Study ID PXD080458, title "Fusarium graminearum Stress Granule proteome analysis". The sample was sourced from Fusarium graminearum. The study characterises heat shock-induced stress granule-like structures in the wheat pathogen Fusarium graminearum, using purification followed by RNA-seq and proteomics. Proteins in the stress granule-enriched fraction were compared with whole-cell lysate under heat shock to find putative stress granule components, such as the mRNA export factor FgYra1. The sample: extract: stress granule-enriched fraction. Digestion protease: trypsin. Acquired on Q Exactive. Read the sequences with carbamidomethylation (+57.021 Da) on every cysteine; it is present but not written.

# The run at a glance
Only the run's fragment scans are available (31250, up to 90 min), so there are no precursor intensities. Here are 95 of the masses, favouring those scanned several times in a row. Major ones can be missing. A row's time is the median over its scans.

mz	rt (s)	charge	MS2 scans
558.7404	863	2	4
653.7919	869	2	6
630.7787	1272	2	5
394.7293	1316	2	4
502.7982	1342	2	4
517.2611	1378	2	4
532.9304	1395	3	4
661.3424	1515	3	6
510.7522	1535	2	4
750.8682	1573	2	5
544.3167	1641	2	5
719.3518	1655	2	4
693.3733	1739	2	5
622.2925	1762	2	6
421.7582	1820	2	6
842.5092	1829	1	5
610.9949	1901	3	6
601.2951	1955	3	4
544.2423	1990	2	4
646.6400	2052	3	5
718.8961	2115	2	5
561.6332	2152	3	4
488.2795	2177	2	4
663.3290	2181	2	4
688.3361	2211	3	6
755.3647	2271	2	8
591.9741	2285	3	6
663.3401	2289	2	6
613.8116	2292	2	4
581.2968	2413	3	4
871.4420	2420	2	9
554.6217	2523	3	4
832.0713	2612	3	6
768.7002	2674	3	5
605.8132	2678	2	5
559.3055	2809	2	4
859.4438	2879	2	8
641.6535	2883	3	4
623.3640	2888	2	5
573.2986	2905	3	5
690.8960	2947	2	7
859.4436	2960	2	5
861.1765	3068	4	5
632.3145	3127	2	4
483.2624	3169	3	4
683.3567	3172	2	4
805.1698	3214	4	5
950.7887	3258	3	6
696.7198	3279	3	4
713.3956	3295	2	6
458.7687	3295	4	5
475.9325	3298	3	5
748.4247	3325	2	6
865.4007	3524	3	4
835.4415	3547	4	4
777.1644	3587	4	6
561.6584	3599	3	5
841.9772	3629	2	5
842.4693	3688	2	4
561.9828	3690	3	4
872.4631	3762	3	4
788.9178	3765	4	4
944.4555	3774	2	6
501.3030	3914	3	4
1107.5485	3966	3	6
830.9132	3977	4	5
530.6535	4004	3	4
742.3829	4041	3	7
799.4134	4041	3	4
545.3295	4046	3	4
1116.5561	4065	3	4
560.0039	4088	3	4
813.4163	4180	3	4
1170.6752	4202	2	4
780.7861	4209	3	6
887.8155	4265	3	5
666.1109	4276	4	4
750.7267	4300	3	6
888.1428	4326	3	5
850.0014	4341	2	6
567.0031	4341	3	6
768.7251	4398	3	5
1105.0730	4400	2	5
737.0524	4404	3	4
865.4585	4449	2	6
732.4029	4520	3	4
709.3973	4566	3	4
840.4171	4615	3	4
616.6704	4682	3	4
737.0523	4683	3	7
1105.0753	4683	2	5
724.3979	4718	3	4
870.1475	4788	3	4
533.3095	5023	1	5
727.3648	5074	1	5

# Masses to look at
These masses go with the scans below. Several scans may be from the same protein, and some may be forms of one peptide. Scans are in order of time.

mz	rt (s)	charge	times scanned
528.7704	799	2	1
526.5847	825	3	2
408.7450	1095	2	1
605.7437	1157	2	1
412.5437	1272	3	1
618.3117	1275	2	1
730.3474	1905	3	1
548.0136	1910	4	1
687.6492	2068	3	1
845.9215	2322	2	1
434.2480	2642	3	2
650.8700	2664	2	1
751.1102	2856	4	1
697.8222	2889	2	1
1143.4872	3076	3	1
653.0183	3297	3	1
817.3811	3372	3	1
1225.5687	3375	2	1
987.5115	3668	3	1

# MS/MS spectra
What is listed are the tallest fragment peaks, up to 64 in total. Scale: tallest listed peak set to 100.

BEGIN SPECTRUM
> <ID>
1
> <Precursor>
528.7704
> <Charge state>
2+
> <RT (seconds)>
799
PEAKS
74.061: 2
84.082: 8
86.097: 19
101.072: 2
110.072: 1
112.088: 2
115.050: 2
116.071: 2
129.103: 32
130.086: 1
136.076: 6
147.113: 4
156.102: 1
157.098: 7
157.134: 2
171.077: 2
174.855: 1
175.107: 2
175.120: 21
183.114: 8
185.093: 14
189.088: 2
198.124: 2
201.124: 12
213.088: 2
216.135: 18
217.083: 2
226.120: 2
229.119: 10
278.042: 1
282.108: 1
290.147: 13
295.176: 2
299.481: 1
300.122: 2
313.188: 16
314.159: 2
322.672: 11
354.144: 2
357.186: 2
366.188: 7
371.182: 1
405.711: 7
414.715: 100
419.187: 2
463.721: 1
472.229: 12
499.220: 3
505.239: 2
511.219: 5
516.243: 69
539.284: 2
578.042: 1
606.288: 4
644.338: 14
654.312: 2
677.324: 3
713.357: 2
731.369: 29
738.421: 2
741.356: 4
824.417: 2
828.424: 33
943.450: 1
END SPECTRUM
Leading candidate: LDPSKPEDR
Probability correct: 99%
From: Uncharacterized protein (FUG_LOCUS421355, A0A2H3HCL8, Gibberella zeae)
Marked peaks:
| m/z | ion |
|---|---|
| 175.120 | y1 |
| 290.147 | y2 |
| 419.187 | y3 |
| 516.243 | y4 |
| 644.338 | y5 |
| 322.672 | y5^2 |
| 731.369 | y6 |
| 366.188 | y6^2 |
| 828.424 | y7 |
| 414.715 | y7^2 |
| 943.450 | y8 |
| 472.229 | y8^2 |
| 229.119 | b2 |
| 499.220 | y4-NH3 |
| 314.159 | y5-NH3^2 |
| 713.357 | y6-H2O |
| 357.186 | y6-H2O^2 |
| 405.711 | y7-H2O^2 |
| 201.124 | a2 |
| 157.098 | int PS-CO |
| 185.093 | int PS |
| 198.124 | int SK-H2O |
| 213.088 | int DP |
| 216.135 | int SK |
| 282.108 | int DPS-H2O |
| 295.176 | int PSK-H2O |
| 300.122 | int DPS |
| 313.188 | int PSK |
| 539.284 | int PSKPE |
| 654.312 | int PSKPED |
| 84.082 | imm K-NH3 |
| 86.097 | imm L/I |
| 112.088 | imm R-NH3 |

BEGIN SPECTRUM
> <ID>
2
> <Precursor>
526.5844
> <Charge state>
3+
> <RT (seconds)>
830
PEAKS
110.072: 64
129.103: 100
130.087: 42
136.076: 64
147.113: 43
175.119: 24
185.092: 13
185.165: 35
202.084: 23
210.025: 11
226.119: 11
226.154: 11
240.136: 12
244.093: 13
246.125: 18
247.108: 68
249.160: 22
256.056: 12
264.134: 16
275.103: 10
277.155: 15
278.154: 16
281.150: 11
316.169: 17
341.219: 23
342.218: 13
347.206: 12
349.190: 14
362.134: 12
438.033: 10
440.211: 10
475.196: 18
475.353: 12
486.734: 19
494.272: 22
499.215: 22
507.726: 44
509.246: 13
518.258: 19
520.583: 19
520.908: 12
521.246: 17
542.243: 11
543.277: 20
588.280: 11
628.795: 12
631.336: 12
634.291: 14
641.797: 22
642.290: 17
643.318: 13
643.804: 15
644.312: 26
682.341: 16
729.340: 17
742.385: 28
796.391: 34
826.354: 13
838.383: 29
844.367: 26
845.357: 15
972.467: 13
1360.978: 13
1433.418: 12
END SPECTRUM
Leading candidate: QYSNIKDHNEAMK
Probability correct: 99%
From: Uncharacterized protein (FUG_LOCUS421355, A0A2H3HCL8, Gibberella zeae)
Marked peaks:
| m/z | ion |
|---|---|
| 147.113 | y1 |
| 278.154 | y2 |
| 349.190 | y3 |
| 729.340 | y6 |
| 844.367 | y7 |
| 972.467 | y8 |
| 486.734 | y8^2 |
| 543.277 | y9^2 |
| 129.103 | y1-H2O |
| 130.087 | y1-NH3 |
| 826.354 | y7-H2O |
| 275.103 | b2-NH3 |
| 362.134 | b3-NH3 |
| 475.196 | b4-H2O |
| 588.280 | b5-H2O |
| 542.243 | b9-NH3^2 |
| 641.797 | b11-H2O^2 |
| 642.290 | b11-NH3^2 |
| 264.134 | a2 |
| 520.583 | p-H2O^3 |
| 520.908 | p-NH3^3 |
| 494.272 | int IKDH |
| 110.072 | imm H |
| 136.076 | imm Y |
| 521.246 | p-NH3^3 iso1 |

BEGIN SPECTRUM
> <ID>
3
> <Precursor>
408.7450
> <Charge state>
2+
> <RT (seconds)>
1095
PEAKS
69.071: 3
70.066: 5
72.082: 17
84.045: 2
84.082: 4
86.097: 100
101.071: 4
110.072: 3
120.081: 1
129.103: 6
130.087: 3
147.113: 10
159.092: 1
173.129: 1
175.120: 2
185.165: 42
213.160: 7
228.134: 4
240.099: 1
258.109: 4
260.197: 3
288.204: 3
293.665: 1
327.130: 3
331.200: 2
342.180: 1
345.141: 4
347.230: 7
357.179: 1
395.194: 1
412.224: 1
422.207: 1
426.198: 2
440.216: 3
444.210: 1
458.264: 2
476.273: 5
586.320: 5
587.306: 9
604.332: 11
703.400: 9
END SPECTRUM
Leading candidate: IVQESIK
Probability correct: 99%
From: N-acetyltransferase domain-containing protein (FUG_LOCUS511895, A0A4E9EJI1, Gibberella zeae)
Marked peaks:
| m/z | ion |
|---|---|
| 147.113 | y1 |
| 260.197 | y2 |
| 347.230 | y3 |
| 476.273 | y4 |
| 604.332 | y5 |
| 703.400 | y6 |
| 213.160 | b2 |
| 129.103 | y1-H2O |
| 130.087 | y1-NH3 |
| 458.264 | y4-H2O |
| 586.320 | y5-H2O |
| 587.306 | y5-NH3 |
| 293.665 | y5-H2O^2 |
| 185.165 | a2 |
| 228.134 | int VQ |
| 240.099 | int QE-H2O |
| 258.109 | int QE |
| 327.130 | int QES-H2O |
| 345.141 | int QES |
| 357.179 | int VQE |
| 444.210 | int VQES |
| 72.082 | imm V |
| 84.045 | imm E-H2O |
| 84.082 | imm K-NH3 |
| 86.097 | imm L/I |
| 101.071 | imm Q |

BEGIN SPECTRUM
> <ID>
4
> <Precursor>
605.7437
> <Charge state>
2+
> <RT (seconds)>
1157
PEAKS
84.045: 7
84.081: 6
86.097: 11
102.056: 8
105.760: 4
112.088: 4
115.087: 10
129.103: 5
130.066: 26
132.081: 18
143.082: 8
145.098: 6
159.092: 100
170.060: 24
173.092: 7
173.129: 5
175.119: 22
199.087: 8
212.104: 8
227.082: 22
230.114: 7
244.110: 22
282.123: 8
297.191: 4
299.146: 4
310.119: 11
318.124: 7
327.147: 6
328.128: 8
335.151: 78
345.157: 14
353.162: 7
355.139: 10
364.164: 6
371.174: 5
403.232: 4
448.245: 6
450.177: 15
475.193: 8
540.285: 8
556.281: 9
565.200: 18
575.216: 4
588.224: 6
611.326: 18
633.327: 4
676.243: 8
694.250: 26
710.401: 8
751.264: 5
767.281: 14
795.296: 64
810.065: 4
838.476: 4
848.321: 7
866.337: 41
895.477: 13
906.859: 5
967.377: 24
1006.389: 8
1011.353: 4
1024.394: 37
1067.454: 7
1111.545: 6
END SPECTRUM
Leading candidate: WGTATEDDCR
Probability correct: 99%
From: N-acetyltransferase domain-containing protein (FUG_LOCUS511895, A0A4E9EJI1, Gibberella zeae)
Marked peaks:
| m/z | ion |
|---|---|
| 175.119 | y1 |
| 335.151 | y2 |
| 450.177 | y3 |
| 565.200 | y4 |
| 694.250 | y5 |
| 795.296 | y6 |
| 866.337 | y7 |
| 967.377 | y8 |
| 1024.394 | y9 |
| 244.110 | b2 |
| 345.157 | b3 |
| 318.124 | y2-NH3 |
| 676.243 | y5-H2O |
| 848.321 | y7-H2O |
| 475.193 | y8-H2O^2 |
| 1006.389 | y9-H2O |
| 327.147 | b3-H2O |
| 145.098 | int TA-CO |
| 173.092 | int TA |
| 212.104 | int GTA-H2O |
| 230.114 | int GTA |
| 84.045 | imm E-H2O |
| 102.056 | imm E |
| 112.088 | imm R-NH3 |
| 159.092 | imm W |
Probable co-eluting peptide: VSEGQVAHIDR/2 at m/z 605.81, with y3 403.232, y5 611.326, y6 710.401, y8 895.477, y10 1111.545

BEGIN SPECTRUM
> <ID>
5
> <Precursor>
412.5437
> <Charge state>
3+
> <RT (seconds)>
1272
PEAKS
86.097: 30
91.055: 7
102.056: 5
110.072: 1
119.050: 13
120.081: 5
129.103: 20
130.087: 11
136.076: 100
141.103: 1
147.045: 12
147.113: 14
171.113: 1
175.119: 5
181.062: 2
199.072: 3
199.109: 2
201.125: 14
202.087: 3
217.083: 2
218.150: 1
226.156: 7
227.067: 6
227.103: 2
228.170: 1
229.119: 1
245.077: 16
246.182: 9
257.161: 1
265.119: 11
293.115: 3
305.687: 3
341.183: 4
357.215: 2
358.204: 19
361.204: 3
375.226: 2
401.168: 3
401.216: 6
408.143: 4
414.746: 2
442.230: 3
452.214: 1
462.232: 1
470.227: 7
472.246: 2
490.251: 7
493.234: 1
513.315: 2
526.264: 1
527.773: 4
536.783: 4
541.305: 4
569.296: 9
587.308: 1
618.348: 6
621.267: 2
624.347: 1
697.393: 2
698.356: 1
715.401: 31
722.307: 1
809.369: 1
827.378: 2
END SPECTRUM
Leading candidate: YEDIPKDEVK
Probability correct: 99%
From: N-acetyltransferase domain-containing protein (FUG_LOCUS511895, A0A4E9EJI1, Gibberella zeae)
Marked peaks:
| m/z | ion |
|---|---|
| 147.113 | y1 |
| 246.182 | y2 |
| 375.226 | y3 |
| 490.251 | y4 |
| 618.348 | y5 |
| 715.401 | y6 |
| 358.204 | y6^2 |
| 414.746 | y7^2 |
| 536.783 | y9^2 |
| 293.115 | b2 |
| 408.143 | b3 |
| 129.103 | y1-H2O |
| 130.087 | y1-NH3 |
| 228.170 | y2-H2O |
| 357.215 | y3-H2O |
| 472.246 | y4-H2O |
| 697.393 | y6-H2O |
| 527.773 | y9-H2O^2 |
| 265.119 | a2 |
| 201.125 | int DI-CO |
| 217.083 | int ED-CO |
| 226.156 | int PK |
| 227.067 | int ED-H2O |
| 229.119 | int DI |
| 245.077 | int ED |
| 341.183 | int PKD |
| 470.227 | int PKDE |
| 569.296 | int PKDEV |
| 86.097 | imm L/I |
| 102.056 | imm E |
| 136.076 | imm Y |

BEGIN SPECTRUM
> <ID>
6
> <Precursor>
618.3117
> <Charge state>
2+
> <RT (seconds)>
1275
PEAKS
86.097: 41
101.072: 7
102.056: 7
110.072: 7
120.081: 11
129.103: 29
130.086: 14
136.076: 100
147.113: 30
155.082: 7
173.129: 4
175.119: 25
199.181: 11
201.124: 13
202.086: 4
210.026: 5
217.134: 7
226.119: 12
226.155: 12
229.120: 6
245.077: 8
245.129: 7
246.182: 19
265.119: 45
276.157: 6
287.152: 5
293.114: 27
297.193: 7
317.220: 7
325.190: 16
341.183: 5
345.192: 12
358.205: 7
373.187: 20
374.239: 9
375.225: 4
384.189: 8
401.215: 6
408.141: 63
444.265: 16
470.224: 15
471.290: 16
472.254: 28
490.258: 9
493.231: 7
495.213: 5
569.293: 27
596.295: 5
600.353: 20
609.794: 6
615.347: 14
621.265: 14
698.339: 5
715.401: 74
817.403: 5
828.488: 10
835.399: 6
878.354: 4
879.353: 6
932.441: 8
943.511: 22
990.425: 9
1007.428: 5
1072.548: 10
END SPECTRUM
The same neutral mass as scan 5, at another charge and at about the same time. Recurring here: scan 5's b2, b3, y1, y2, y3, y4, y6 and y6^2.
Leading candidate: YEDIPKDEVK
Probability correct: 99%
From: N-acetyltransferase domain-containing protein (FUG_LOCUS511895, A0A4E9EJI1, Gibberella zeae)
Marked peaks:
| m/z | ion |
|---|---|
| 147.113 | y1 |
| 246.182 | y2 |
| 375.225 | y3 |
| 490.258 | y4 |
| 715.401 | y6 |
| 358.205 | y6^2 |
| 828.488 | y7 |
| 943.511 | y8 |
| 1072.548 | y9 |
| 293.114 | b2 |
| 408.141 | b3 |
| 129.103 | y1-H2O |
| 130.086 | y1-NH3 |
| 265.119 | a2 |
| 609.794 | p-NH3^2 |
| 201.124 | int DI-CO |
| 226.155 | int PK |
| 229.120 | int DI |
| 245.077 | int ED |
| 341.183 | int PKD |
| 470.224 | int PKDE |
| 569.293 | int PKDEV |
| 86.097 | imm L/I |
| 102.056 | imm E |
| 136.076 | imm Y |

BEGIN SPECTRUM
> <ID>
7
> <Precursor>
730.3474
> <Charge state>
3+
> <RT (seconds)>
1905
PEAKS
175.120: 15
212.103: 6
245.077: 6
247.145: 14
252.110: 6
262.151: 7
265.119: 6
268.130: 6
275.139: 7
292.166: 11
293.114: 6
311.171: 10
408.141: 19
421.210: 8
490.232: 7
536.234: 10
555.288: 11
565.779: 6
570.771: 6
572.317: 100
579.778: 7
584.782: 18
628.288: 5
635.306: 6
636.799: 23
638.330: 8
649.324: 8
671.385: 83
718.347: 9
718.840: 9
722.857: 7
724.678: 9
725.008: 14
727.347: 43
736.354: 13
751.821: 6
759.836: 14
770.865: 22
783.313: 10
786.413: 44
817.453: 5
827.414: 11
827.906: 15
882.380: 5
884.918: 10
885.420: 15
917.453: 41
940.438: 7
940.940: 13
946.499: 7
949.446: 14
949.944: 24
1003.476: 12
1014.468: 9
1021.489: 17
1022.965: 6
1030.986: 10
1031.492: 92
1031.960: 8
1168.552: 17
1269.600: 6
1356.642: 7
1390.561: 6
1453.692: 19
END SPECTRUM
Leading candidate: KYEDLSPSTHNMDVPNVSR
Probability correct: 99%
From: Eukaryotic translation initiation factor 5A (eIF5A, D5L6Z3, Gibberella zeae)
Marked peaks:
| m/z | ion |
|---|---|
| 175.120 | y1 |
| 262.151 | y2 |
| 572.317 | y5 |
| 671.385 | y6 |
| 786.413 | y7 |
| 917.453 | y8 |
| 1031.492 | y9 |
| 1168.552 | y10 |
| 584.782 | y10^2 |
| 1269.600 | y11 |
| 635.306 | y11^2 |
| 1356.642 | y12 |
| 1453.692 | y13 |
| 727.347 | y13^2 |
| 770.865 | y14^2 |
| 827.414 | y15^2 |
| 884.918 | y16^2 |
| 949.446 | y17^2 |
| 1030.986 | y18^2 |
| 292.166 | b2 |
| 421.210 | b3 |
| 536.234 | b4 |
| 649.324 | b5 |
| 736.354 | b6 |
| 1021.489 | b9 |
| 579.778 | b10^2 |
| 636.799 | b11^2 |
| 759.836 | b13^2 |
| 555.288 | y5-NH3 |
| 1014.468 | y9-NH3 |
| 718.840 | y13-NH3^2 |
| 940.438 | y17-H2O^2 |
| 940.940 | y17-NH3^2 |
| 275.139 | b2-NH3 |
| 718.347 | b6-H2O |
| 1003.476 | b9-H2O |
| 570.771 | b10-H2O^2 |
| 628.288 | b11-NH3^2 |
| 724.678 | p-NH3^3 |
| 212.103 | int PN |
| 245.077 | int ED |
| 252.110 | int HN |
| 265.119 | int YE-CO |
| 293.114 | int YE |
| 311.171 | int VPN |
| 408.141 | int YED |
| 725.008 | p-NH3^3 iso1 |
| 885.420 | y16^2 iso1 |
| 949.944 | y17^2 iso1 |

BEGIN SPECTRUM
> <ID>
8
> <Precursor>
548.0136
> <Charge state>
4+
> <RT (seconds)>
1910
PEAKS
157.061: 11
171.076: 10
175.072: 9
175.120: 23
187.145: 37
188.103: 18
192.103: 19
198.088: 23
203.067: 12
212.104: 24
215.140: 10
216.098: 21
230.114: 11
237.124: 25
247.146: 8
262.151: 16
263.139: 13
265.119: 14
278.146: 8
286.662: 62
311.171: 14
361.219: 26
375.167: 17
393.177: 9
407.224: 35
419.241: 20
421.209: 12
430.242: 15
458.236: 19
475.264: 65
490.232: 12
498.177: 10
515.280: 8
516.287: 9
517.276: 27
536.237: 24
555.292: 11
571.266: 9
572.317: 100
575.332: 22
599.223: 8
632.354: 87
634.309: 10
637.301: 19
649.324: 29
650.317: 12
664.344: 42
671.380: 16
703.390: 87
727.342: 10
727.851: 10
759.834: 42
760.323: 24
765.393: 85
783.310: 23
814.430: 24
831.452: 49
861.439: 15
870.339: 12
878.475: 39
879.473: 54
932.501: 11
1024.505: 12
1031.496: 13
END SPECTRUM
Same neutral mass as scan 7, in a different charge state and at about the same time. Shared peaks include that scan's b5, b13^2, y1, y2, y5, y6, y9 and y13^2.
Leading candidate: KYEDLSPSTHNMDVPNVSR
Probability correct: 99%
From: Eukaryotic translation initiation factor 5A (eIF5A, D5L6Z3, Gibberella zeae)
Marked peaks:
| m/z | ion |
|---|---|
| 175.120 | y1 |
| 262.151 | y2 |
| 361.219 | y3 |
| 475.264 | y4 |
| 572.317 | y5 |
| 286.662 | y5^2 |
| 671.380 | y6 |
| 1031.496 | y9 |
| 727.342 | y13^2 |
| 421.209 | b3 |
| 536.237 | b4 |
| 649.324 | b5 |
| 759.834 | b13^2 |
| 458.236 | y4-NH3 |
| 555.292 | y5-NH3 |
| 278.146 | y5-NH3^2 |
| 571.266 | b10-NH3^2 |
| 311.171 | int VPN |
| 498.177 | int HNMD |

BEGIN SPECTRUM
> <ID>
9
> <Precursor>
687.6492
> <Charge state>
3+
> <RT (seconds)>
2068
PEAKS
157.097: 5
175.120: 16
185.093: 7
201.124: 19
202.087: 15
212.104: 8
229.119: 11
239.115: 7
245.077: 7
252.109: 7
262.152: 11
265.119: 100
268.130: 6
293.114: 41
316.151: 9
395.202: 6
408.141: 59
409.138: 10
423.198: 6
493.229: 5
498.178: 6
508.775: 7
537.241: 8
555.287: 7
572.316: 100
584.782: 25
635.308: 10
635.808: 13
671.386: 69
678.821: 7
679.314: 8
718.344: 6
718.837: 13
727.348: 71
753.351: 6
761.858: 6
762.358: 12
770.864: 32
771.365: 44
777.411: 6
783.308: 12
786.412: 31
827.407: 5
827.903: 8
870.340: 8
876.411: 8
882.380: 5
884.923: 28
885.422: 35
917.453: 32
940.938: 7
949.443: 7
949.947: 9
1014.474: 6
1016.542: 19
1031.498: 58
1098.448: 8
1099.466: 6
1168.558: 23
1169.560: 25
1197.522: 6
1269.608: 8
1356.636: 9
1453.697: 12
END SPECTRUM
Compared with scan 7, the neutral mass is about 128.09 Da lighter. The peaks in common include that scan's y11^2, y12, y13, y13^2, y14^2, y15^2, y16^2 and y17^2. Moved by the same mass: that scan's b3 to 293.114 (b2 here), b4 to 408.141 (b3 here).
Leading candidate: YEDLSPSTHNMDVPNVSR
Probability correct: 99%
From: Eukaryotic translation initiation factor 5A (eIF5A, D5L6Z3, Gibberella zeae)
Marked peaks:
| m/z | ion |
|---|---|
| 175.120 | y1 |
| 262.152 | y2 |
| 572.316 | y5 |
| 671.386 | y6 |
| 786.412 | y7 |
| 917.453 | y8 |
| 1031.498 | y9 |
| 1168.558 | y10 |
| 584.782 | y10^2 |
| 1269.608 | y11 |
| 635.308 | y11^2 |
| 1356.636 | y12 |
| 678.821 | y12^2 |
| 1453.697 | y13 |
| 727.348 | y13^2 |
| 770.864 | y14^2 |
| 827.407 | y15^2 |
| 884.923 | y16^2 |
| 949.443 | y17^2 |
| 293.114 | b2 |
| 408.141 | b3 |
| 555.287 | y5-NH3 |
| 1014.474 | y9-NH3 |
| 718.344 | y13-H2O^2 |
| 718.837 | y13-NH3^2 |
| 761.858 | y14-H2O^2 |
| 762.358 | y14-NH3^2 |
| 876.411 | y16-NH3^2 |
| 940.938 | y17-NH3^2 |
| 265.119 | a2 |
| 157.097 | int SP-CO |
| 185.093 | int SP |
| 201.124 | int LS |
| 212.104 | int PN |
| 229.119 | int DL |
| 239.115 | int TH |
| 245.077 | int ED |
| 252.109 | int HN |
| 316.151 | int DLS |
| 423.198 | int PSTH |
| 498.178 | int HNMD |
| 537.241 | int PSTHN |
| 635.808 | y11^2 iso1 |
| 771.365 | y14^2 iso1 |
| 827.903 | y15^2 iso1 |
| 885.422 | y16^2 iso1 |
| 949.947 | y17^2 iso1 |
| 1169.560 | y10 iso1 |

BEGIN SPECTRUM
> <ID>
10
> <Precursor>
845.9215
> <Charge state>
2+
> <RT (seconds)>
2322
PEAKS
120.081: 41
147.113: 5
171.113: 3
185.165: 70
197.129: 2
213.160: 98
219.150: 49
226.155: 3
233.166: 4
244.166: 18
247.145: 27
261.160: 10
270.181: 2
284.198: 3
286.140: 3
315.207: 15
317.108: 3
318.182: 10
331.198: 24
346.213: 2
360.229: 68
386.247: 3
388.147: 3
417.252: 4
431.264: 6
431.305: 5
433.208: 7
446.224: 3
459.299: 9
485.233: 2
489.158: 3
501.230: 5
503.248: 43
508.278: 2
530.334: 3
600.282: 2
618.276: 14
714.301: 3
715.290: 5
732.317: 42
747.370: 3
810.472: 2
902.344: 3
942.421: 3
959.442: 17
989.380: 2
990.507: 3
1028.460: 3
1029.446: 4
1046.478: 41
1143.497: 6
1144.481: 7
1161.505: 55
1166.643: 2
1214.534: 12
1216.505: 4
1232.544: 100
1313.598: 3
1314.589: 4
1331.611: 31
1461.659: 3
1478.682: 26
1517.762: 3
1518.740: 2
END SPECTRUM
Leading candidate: VIFVADSNINDGDSPK
Probability correct: 99%
From: N-acetyltransferase domain-containing protein (FUG_LOCUS511895, A0A4E9EJI1, Gibberella zeae)
Marked peaks:
| m/z | ion |
|---|---|
| 147.113 | y1 |
| 244.166 | y2 |
| 331.198 | y3 |
| 446.224 | y4 |
| 503.248 | y5 |
| 618.276 | y6 |
| 732.317 | y7 |
| 959.442 | y9 |
| 1046.478 | y10 |
| 1161.505 | y11 |
| 1232.544 | y12 |
| 1331.611 | y13 |
| 1478.682 | y14 |
| 213.160 | b2 |
| 360.229 | b3 |
| 459.299 | b4 |
| 530.334 | b5 |
| 226.155 | y2-H2O |
| 485.233 | y5-H2O |
| 714.301 | y7-H2O |
| 715.290 | y7-NH3 |
| 942.421 | y9-NH3 |
| 1028.460 | y10-H2O |
| 1029.446 | y10-NH3 |
| 1143.497 | y11-H2O |
| 1144.481 | y11-NH3 |
| 1214.534 | y12-H2O |
| 1313.598 | y13-H2O |
| 1314.589 | y13-NH3 |
| 1461.659 | y14-NH3 |
| 185.165 | a2 |
| 431.305 | a4 |
| 171.113 | int VA |
| 219.150 | int FV-CO |
| 233.166 | int IF-CO |
| 247.145 | int FV |
| 261.160 | int IF |
| 286.140 | int VAD |
| 317.108 | int DSN |
| 318.182 | int FVA |
| 388.147 | int ADSN |
| 431.264 | int IFVA |
| 433.208 | int FVAD |
| 120.081 | imm F |

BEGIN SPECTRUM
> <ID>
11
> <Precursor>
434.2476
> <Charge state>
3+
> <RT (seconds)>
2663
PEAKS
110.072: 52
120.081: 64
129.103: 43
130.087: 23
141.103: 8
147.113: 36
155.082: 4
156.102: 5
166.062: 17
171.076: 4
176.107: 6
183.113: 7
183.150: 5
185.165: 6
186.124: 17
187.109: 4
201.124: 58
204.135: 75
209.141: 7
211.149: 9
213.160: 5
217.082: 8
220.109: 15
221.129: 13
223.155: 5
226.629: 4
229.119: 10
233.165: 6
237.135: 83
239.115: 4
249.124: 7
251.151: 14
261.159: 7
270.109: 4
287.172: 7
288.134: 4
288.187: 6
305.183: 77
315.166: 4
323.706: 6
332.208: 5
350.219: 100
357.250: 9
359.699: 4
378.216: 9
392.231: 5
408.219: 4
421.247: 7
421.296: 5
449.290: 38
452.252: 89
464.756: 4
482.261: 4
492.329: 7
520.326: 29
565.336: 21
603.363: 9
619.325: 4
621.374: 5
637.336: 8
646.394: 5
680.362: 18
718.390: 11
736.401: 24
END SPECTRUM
Leading candidate: VHLVATDIFTGK
Probability correct: 99%
From: Eukaryotic translation initiation factor 5A (eIF5A, D5L6Z3, Gibberella zeae)
Marked peaks:
| m/z | ion |
|---|---|
| 147.113 | y1 |
| 204.135 | y2 |
| 305.183 | y3 |
| 452.252 | y4 |
| 226.629 | y4^2 |
| 565.336 | y5 |
| 680.362 | y6 |
| 237.135 | b2 |
| 350.219 | b3 |
| 449.290 | b4 |
| 520.326 | b5 |
| 621.374 | b6 |
| 736.401 | b7 |
| 129.103 | y1-H2O |
| 130.087 | y1-NH3 |
| 186.124 | y2-H2O |
| 187.109 | y2-NH3 |
| 287.172 | y3-H2O |
| 332.208 | b3-H2O |
| 603.363 | b6-H2O |
| 718.390 | b7-H2O |
| 359.699 | b7-H2O^2 |
| 209.141 | a2 |
| 421.296 | a4 |
| 492.329 | a5 |
| 185.165 | int LV-CO |
| 201.124 | int DI-CO |
| 213.160 | int LV |
| 217.082 | int TD |
| 221.129 | int FT-CO |
| 223.155 | int HL-CO |
| 229.119 | int DI |
| 233.165 | int IF-CO |
| 249.124 | int FT |
| 251.151 | int HL |
| 261.159 | int IF |
| 110.072 | imm H |
| 120.081 | imm F |

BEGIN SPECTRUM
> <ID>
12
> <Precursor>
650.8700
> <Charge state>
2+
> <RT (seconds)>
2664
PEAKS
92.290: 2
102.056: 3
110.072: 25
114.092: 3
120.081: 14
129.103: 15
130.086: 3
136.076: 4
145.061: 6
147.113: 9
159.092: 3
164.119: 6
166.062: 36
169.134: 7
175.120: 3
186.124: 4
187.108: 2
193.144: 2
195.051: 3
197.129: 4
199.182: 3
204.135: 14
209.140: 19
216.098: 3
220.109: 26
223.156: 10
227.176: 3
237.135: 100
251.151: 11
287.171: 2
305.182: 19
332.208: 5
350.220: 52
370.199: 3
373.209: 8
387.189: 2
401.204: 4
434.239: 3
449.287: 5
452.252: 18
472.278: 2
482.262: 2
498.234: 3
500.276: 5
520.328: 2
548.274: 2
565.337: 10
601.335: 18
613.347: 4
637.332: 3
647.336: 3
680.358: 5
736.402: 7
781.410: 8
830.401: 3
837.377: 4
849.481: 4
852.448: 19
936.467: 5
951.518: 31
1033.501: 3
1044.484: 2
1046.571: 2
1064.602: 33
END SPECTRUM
Same neutral mass as scan 11, at another charge and at about the same time. Shared peaks include scan 11's b5, b7, y1, y2, y3, y4, y5 and y6.
Leading candidate: VHLVATDIFTGK
Probability correct: 90%
From: Eukaryotic translation initiation factor 5A (eIF5A, D5L6Z3, Gibberella zeae)
Marked peaks:
| m/z | ion |
|---|---|
| 147.113 | y1 |
| 204.135 | y2 |
| 305.182 | y3 |
| 452.252 | y4 |
| 565.337 | y5 |
| 680.358 | y6 |
| 781.410 | y7 |
| 852.448 | y8 |
| 951.518 | y9 |
| 1064.602 | y10 |
| 601.335 | y11^2 |
| 237.135 | b2 |
| 350.220 | b3 |
| 449.287 | b4 |
| 520.328 | b5 |
| 736.402 | b7 |
| 849.481 | b8 |
| 129.103 | y1-H2O |
| 130.086 | y1-NH3 |
| 186.124 | y2-H2O |
| 187.108 | y2-NH3 |
| 287.171 | y3-H2O |
| 434.239 | y4-H2O |
| 332.208 | b3-H2O |
| 209.140 | a2 |
| 223.156 | int HL-CO |
| 251.151 | int HL |
| 387.189 | int VATD |
| 401.204 | int ATDI |
| 110.072 | imm H |
| 120.081 | imm F |
Probable co-eluting peptide: ETKLDETVPVWDYPEK/3 at m/z 650.33, with y3 373.209, b4 472.278, y6 837.377, y8 1033.501

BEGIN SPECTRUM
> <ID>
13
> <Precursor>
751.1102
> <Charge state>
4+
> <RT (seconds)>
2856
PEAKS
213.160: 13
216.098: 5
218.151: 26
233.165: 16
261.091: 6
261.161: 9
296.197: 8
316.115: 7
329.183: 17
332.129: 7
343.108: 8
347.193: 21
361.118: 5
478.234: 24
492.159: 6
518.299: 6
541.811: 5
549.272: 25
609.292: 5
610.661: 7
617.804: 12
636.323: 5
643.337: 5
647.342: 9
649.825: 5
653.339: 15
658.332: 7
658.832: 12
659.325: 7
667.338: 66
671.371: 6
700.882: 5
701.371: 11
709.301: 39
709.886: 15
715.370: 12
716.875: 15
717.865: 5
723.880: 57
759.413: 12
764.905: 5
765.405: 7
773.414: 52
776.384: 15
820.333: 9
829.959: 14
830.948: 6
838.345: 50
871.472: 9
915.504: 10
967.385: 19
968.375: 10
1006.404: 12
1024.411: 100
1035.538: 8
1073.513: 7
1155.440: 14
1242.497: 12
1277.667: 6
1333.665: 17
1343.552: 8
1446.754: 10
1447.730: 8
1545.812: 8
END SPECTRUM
Leading candidate: LFKEEEKDTNVIVLTSMGEECAMEAK
Probability correct: 99%
From: Eukaryotic translation initiation factor 5A (eIF5A, D5L6Z3, Gibberella zeae)
Marked peaks:
| m/z | ion |
|---|---|
| 218.151 | y2 |
| 347.193 | y3 |
| 478.234 | y4 |
| 549.272 | y5 |
| 709.301 | y6 |
| 838.345 | y7 |
| 967.385 | y8 |
| 1024.411 | y9 |
| 261.161 | b2 |
| 518.299 | b4 |
| 647.342 | b5 |
| 776.384 | b6 |
| 617.804 | b10^2 |
| 1333.665 | b11 |
| 667.338 | b11^2 |
| 1446.754 | b12 |
| 723.880 | b12^2 |
| 1545.812 | b13 |
| 773.414 | b13^2 |
| 829.959 | b14^2 |
| 329.183 | y3-H2O |
| 820.333 | y7-H2O |
| 1006.404 | y9-H2O |
| 609.292 | b10-NH3^2 |
| 658.332 | b11-H2O^2 |
| 715.370 | b12-NH3^2 |
| 764.905 | b13-NH3^2 |
| 871.472 | b15-H2O^2 |
| 233.165 | a2 |
| 213.160 | int VI |
| 216.098 | int TN |
| 261.091 | int ME |
| 316.115 | int GEE |
| 332.129 | int AME |
| 343.108 | int ECA-H2O |
| 361.118 | int ECA |
| 492.159 | int ECAM |
| 765.405 | b13-NH3^2 iso1 |

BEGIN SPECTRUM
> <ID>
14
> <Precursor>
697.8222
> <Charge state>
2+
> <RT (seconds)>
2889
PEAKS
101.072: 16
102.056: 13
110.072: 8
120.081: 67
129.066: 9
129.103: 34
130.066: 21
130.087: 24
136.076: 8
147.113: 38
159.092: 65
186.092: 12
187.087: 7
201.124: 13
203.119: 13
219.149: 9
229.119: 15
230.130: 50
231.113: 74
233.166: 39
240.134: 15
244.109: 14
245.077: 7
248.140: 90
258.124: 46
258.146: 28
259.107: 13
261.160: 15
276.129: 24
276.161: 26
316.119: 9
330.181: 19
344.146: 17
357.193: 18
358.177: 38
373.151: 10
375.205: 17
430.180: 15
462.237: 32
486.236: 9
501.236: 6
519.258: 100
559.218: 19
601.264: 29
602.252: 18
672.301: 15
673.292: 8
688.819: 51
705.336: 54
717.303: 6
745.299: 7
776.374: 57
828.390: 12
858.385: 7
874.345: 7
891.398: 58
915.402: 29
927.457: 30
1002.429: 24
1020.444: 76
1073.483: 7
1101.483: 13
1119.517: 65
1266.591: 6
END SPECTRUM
Leading candidate: QFVEDAWGWEK
Probability correct: 99%
From: Uncharacterized protein (FUG_LOCUS421355, A0A2H3HCL8, Gibberella zeae)
Marked peaks:
| m/z | ion |
|---|---|
| 147.113 | y1 |
| 462.237 | y3 |
| 519.258 | y4 |
| 705.336 | y5 |
| 776.374 | y6 |
| 891.398 | y7 |
| 1020.444 | y8 |
| 1119.517 | y9 |
| 1266.591 | y10 |
| 375.205 | b3 |
| 129.103 | y1-H2O |
| 130.087 | y1-NH3 |
| 258.146 | y2-H2O |
| 1002.429 | y8-H2O |
| 258.124 | b2-H2O |
| 259.107 | b2-NH3 |
| 357.193 | b3-H2O |
| 358.177 | b3-NH3 |
| 486.236 | b4-H2O |
| 601.264 | b5-H2O |
| 602.252 | b5-NH3 |
| 672.301 | b6-H2O |
| 673.292 | b6-NH3 |
| 858.385 | b7-H2O |
| 915.402 | b8-H2O |
| 1101.483 | b9-H2O |
| 101.072 | a1 |
| 248.140 | a2 |
| 688.819 | p-H2O^2 |
| 201.124 | int VE-CO |
| 229.119 | int VE |
| 244.109 | int WG |
| 245.077 | int ED |
| 344.146 | int VED |
| 373.151 | int DAW |
| 102.056 | imm E |
| 120.081 | imm F |
| 159.092 | imm W |

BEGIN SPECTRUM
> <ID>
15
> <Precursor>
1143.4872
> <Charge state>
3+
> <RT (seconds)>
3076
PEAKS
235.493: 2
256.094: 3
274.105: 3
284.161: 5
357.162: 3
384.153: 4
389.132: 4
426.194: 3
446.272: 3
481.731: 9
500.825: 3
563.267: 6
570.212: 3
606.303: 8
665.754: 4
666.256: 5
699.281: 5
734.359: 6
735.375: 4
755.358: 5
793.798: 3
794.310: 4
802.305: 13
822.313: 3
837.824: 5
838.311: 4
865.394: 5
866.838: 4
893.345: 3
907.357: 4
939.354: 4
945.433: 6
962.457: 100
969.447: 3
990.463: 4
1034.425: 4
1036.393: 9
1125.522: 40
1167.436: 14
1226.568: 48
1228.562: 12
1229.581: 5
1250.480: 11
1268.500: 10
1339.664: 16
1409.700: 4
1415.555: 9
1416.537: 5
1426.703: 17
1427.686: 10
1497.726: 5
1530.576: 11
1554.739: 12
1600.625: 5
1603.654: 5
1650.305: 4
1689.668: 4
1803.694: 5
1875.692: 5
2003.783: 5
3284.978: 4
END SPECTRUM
Leading candidate: [Acetyl]-SAPNDNEHEMTFDSADAGASLTYPMQCSALR
Probability correct: 99%
From: Eukaryotic translation initiation factor 5A (eIF5A, D5L6Z3, Gibberella zeae)
Marked peaks:
| m/z | ion |
|---|---|
| 446.272 | y4 |
| 606.303 | y5 |
| 734.359 | y6 |
| 865.394 | y7 |
| 962.457 | y8 |
| 481.731 | y8^2 |
| 1125.522 | y9 |
| 563.267 | y9^2 |
| 1226.568 | y10 |
| 1339.664 | y11 |
| 1426.703 | y12 |
| 1497.726 | y13 |
| 1554.739 | y14 |
| 907.357 | b8 |
| 1036.393 | b9 |
| 1167.436 | b10 |
| 1268.500 | b11 |
| 1415.555 | b12 |
| 1530.576 | b13 |
| 1803.694 | b16 |
| 945.433 | y8-NH3 |
| 1250.480 | b11-H2O |
| 699.281 | b12-H2O^2 |
| 893.345 | b16-H2O^2 |
| 256.094 | int DSA-H2O |
| 274.105 | int DSA |
| 357.162 | int PMQ |
| 389.132 | int DSAD |
| 570.212 | int PNDNE |

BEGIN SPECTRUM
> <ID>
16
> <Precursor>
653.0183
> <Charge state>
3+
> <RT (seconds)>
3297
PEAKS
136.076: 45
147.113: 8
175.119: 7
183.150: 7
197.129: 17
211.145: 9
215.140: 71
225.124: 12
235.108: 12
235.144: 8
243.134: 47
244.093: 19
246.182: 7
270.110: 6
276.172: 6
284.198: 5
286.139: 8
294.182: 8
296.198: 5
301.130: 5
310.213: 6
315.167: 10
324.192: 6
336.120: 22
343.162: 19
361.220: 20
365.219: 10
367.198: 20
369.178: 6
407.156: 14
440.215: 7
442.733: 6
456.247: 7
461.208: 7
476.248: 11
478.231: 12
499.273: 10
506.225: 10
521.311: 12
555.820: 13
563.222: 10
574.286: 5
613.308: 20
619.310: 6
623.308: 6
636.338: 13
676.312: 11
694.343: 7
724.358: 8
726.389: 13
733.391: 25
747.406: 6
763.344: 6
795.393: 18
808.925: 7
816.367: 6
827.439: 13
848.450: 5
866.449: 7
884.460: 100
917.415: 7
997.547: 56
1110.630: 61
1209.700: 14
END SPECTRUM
Leading candidate: ELVYGDAVLLGTLHDSVR
Probability correct: 99%
From: N-acetyltransferase domain-containing protein (FUG_LOCUS511895, A0A4E9EJI1, Gibberella zeae)
Marked peaks:
| m/z | ion |
|---|---|
| 175.119 | y1 |
| 361.220 | y3 |
| 476.248 | y4 |
| 613.308 | y5 |
| 726.389 | y6 |
| 827.439 | y7 |
| 884.460 | y8 |
| 442.733 | y8^2 |
| 997.547 | y9 |
| 499.273 | y9^2 |
| 1110.630 | y10 |
| 555.820 | y10^2 |
| 1209.700 | y11 |
| 243.134 | b2 |
| 866.449 | y8-H2O |
| 225.124 | b2-H2O |
| 324.192 | b3-H2O |
| 215.140 | a2 |
| 244.093 | int GDA |
| 284.198 | int AVL |
| 286.139 | int DAV |
| 336.120 | int YGD |
| 343.162 | int GDAV |
| 407.156 | int YGDA |
| 136.076 | imm Y |

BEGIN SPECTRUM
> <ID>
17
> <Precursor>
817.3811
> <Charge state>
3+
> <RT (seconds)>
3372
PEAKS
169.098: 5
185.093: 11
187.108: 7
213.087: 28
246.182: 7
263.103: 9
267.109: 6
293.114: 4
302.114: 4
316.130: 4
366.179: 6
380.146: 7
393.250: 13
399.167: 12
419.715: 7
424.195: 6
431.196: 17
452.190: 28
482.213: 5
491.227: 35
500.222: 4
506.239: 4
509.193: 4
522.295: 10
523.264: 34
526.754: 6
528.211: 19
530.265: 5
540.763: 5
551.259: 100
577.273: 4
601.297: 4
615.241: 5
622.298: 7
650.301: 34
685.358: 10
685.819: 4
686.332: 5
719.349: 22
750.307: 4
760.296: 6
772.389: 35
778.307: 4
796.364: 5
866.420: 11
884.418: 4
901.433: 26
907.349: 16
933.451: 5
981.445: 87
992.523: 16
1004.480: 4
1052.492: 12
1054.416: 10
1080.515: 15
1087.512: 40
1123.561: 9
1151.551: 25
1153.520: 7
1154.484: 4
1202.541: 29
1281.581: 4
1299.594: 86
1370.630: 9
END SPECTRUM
Leading candidate: GQEHVPAFDVAPDWESYEFVK
Probability correct: 99%
From: Uncharacterized protein (FUG_LOCUS421355, A0A2H3HCL8, Gibberella zeae)
Marked peaks:
| m/z | ion |
|---|---|
| 246.182 | y2 |
| 393.250 | y3 |
| 522.295 | y4 |
| 685.358 | y5 |
| 772.389 | y6 |
| 901.433 | y7 |
| 1087.512 | y8 |
| 1202.541 | y9 |
| 1299.594 | y10 |
| 650.301 | y10^2 |
| 1370.630 | y11 |
| 685.819 | y11^2 |
| 452.190 | b4 |
| 551.259 | b5 |
| 719.349 | b7 |
| 866.420 | b8 |
| 981.445 | b9 |
| 491.227 | b9^2 |
| 1080.515 | b10 |
| 540.763 | b10^2 |
| 1151.551 | b11 |
| 1281.581 | y10-H2O |
| 424.195 | a4 |
| 523.264 | a5 |
| 1123.561 | a11 |
| 169.098 | int PA |
| 185.093 | int PD-CO |
| 213.087 | int PD |
| 263.103 | int FD |
| 267.109 | int EH |
| 293.114 | int YE |
| 302.114 | int DW |
| 316.130 | int WE |
| 366.179 | int EHV |
| 380.146 | int ESY |
| 399.167 | int PDW |
| 431.196 | int PAFD |
| 509.193 | int ESYE |
| 528.211 | int PDWE |
| 530.265 | int PAFDV |
| 601.297 | int PAFDVA |
| 615.241 | int PDWES |
| 778.307 | int PDWESY |

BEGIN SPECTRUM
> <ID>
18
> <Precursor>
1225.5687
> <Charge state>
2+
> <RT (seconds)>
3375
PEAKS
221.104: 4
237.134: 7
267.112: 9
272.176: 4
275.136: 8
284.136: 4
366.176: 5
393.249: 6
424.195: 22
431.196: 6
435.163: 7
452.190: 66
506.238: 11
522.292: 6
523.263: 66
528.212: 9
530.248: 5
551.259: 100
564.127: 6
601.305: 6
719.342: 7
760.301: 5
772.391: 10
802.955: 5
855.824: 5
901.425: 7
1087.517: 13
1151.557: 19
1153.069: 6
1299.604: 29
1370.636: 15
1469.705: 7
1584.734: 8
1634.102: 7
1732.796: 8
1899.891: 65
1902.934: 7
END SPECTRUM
Same neutral mass as scan 17, at another charge and at about the same time. Shared peaks include scan 17's b11, y3, y4, y6, y7, y8, y10 and y11.
Leading candidate: GQEHVPAFDVAPDWESYEFVK
Probability correct: 99%
From: Uncharacterized protein (FUG_LOCUS421355, A0A2H3HCL8, Gibberella zeae)
Marked peaks:
| m/z | ion |
|---|---|
| 393.249 | y3 |
| 522.292 | y4 |
| 772.391 | y6 |
| 901.425 | y7 |
| 1087.517 | y8 |
| 1299.604 | y10 |
| 1370.636 | y11 |
| 1469.705 | y12 |
| 1584.734 | y13 |
| 1899.891 | y16 |
| 452.190 | b4 |
| 551.259 | b5 |
| 719.342 | b7 |
| 1151.557 | b11 |
| 435.163 | b4-NH3 |
| 424.195 | a4 |
| 523.263 | a5 |
| 237.134 | int HV |
| 267.112 | int EH |
| 366.176 | int EHV |
| 431.196 | int PAFD |
| 528.212 | int PDWE |
| 601.305 | int PAFDVA |

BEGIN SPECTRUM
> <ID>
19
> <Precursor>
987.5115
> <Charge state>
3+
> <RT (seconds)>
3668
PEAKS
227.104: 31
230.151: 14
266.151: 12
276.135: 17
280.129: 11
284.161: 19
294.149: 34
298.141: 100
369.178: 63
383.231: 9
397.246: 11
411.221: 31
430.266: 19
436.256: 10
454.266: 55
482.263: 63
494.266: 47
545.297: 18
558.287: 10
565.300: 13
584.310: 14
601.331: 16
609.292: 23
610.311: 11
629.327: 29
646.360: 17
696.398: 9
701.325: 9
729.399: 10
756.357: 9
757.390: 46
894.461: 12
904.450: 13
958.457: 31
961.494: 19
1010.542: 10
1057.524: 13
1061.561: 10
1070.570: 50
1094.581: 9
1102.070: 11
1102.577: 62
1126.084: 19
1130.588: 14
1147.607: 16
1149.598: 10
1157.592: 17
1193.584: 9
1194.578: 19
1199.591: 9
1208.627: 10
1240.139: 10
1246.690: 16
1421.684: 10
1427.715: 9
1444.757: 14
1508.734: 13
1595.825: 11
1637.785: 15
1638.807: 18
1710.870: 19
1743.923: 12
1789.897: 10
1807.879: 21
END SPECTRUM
Leading candidate: no confident match
Part of the spectrum fits: APEALFQPSVLGLESGGIHVTTFNSIM[Oxidation]K/3 at m/z 987.18, with y2 294.149, b3 298.141, b4 369.178, b5 482.263, y4 494.266, b6 629.327, b7 757.390

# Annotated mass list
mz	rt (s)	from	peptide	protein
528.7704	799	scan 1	LDPSKPEDR	Uncharacterized protein (A0A2H3HCL8)
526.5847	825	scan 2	QYSNIKDHNEAMK	Uncharacterized protein (A0A2H3HCL8)
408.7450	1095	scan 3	IVQESIK	N-acetyltransferase domain-containing protein (A0A4E9EJI1)
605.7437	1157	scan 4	WGTATEDDCR	N-acetyltransferase domain-containing protein (A0A4E9EJI1)
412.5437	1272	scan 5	YEDIPKDEVK	N-acetyltransferase domain-containing protein (A0A4E9EJI1)
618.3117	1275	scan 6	YEDIPKDEVK	N-acetyltransferase domain-containing protein (A0A4E9EJI1)
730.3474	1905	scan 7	KYEDLSPSTHNMDVPNVSR	eIF5A
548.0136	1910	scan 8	KYEDLSPSTHNMDVPNVSR	eIF5A
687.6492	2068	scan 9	YEDLSPSTHNMDVPNVSR	eIF5A
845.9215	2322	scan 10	VIFVADSNINDGDSPK	N-acetyltransferase domain-containing protein (A0A4E9EJI1)
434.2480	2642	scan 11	VHLVATDIFTGK	eIF5A
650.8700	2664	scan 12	VHLVATDIFTGK	eIF5A
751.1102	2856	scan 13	LFKEEEKDTNVIVLTSMGEECAMEAK	eIF5A
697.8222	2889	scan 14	QFVEDAWGWEK	Uncharacterized protein (A0A2H3HCL8)
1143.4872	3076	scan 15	[Acetyl]-SAPNDNEHEMTFDSADAGASLTYPMQCSALR	eIF5A
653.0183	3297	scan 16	ELVYGDAVLLGTLHDSVR	N-acetyltransferase domain-containing protein (A0A4E9EJI1)
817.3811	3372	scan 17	GQEHVPAFDVAPDWESYEFVK	Uncharacterized protein (A0A2H3HCL8)
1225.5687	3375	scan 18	GQEHVPAFDVAPDWESYEFVK	Uncharacterized protein (A0A2H3HCL8)
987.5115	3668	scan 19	unknown	-

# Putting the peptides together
- Scans 1, 2, 14, 17 and 18: 4 peptides of Uncharacterized protein (FUG_LOCUS421355, A0A2H3HCL8, Gibberella zeae). These scans cover residues 284-296 and 367-407 of its 425 residues.
- Scans 3, 4, 5, 6, 10 and 16: 5 peptides of N-acetyltransferase domain-containing protein (FUG_LOCUS511895, A0A4E9EJI1, Gibberella zeae). These scans cover residues 236-251, 295-301, 309-326, 350-359 and 366-375 of its 498 residues.
- Scans 7, 8, 9, 11, 12, 13 and 15: 5 peptides of Eukaryotic translation initiation factor 5A (eIF5A, D5L6Z3, Gibberella zeae). These scans cover residues 2-32, 62-92 and 133-158 of its 164 residues.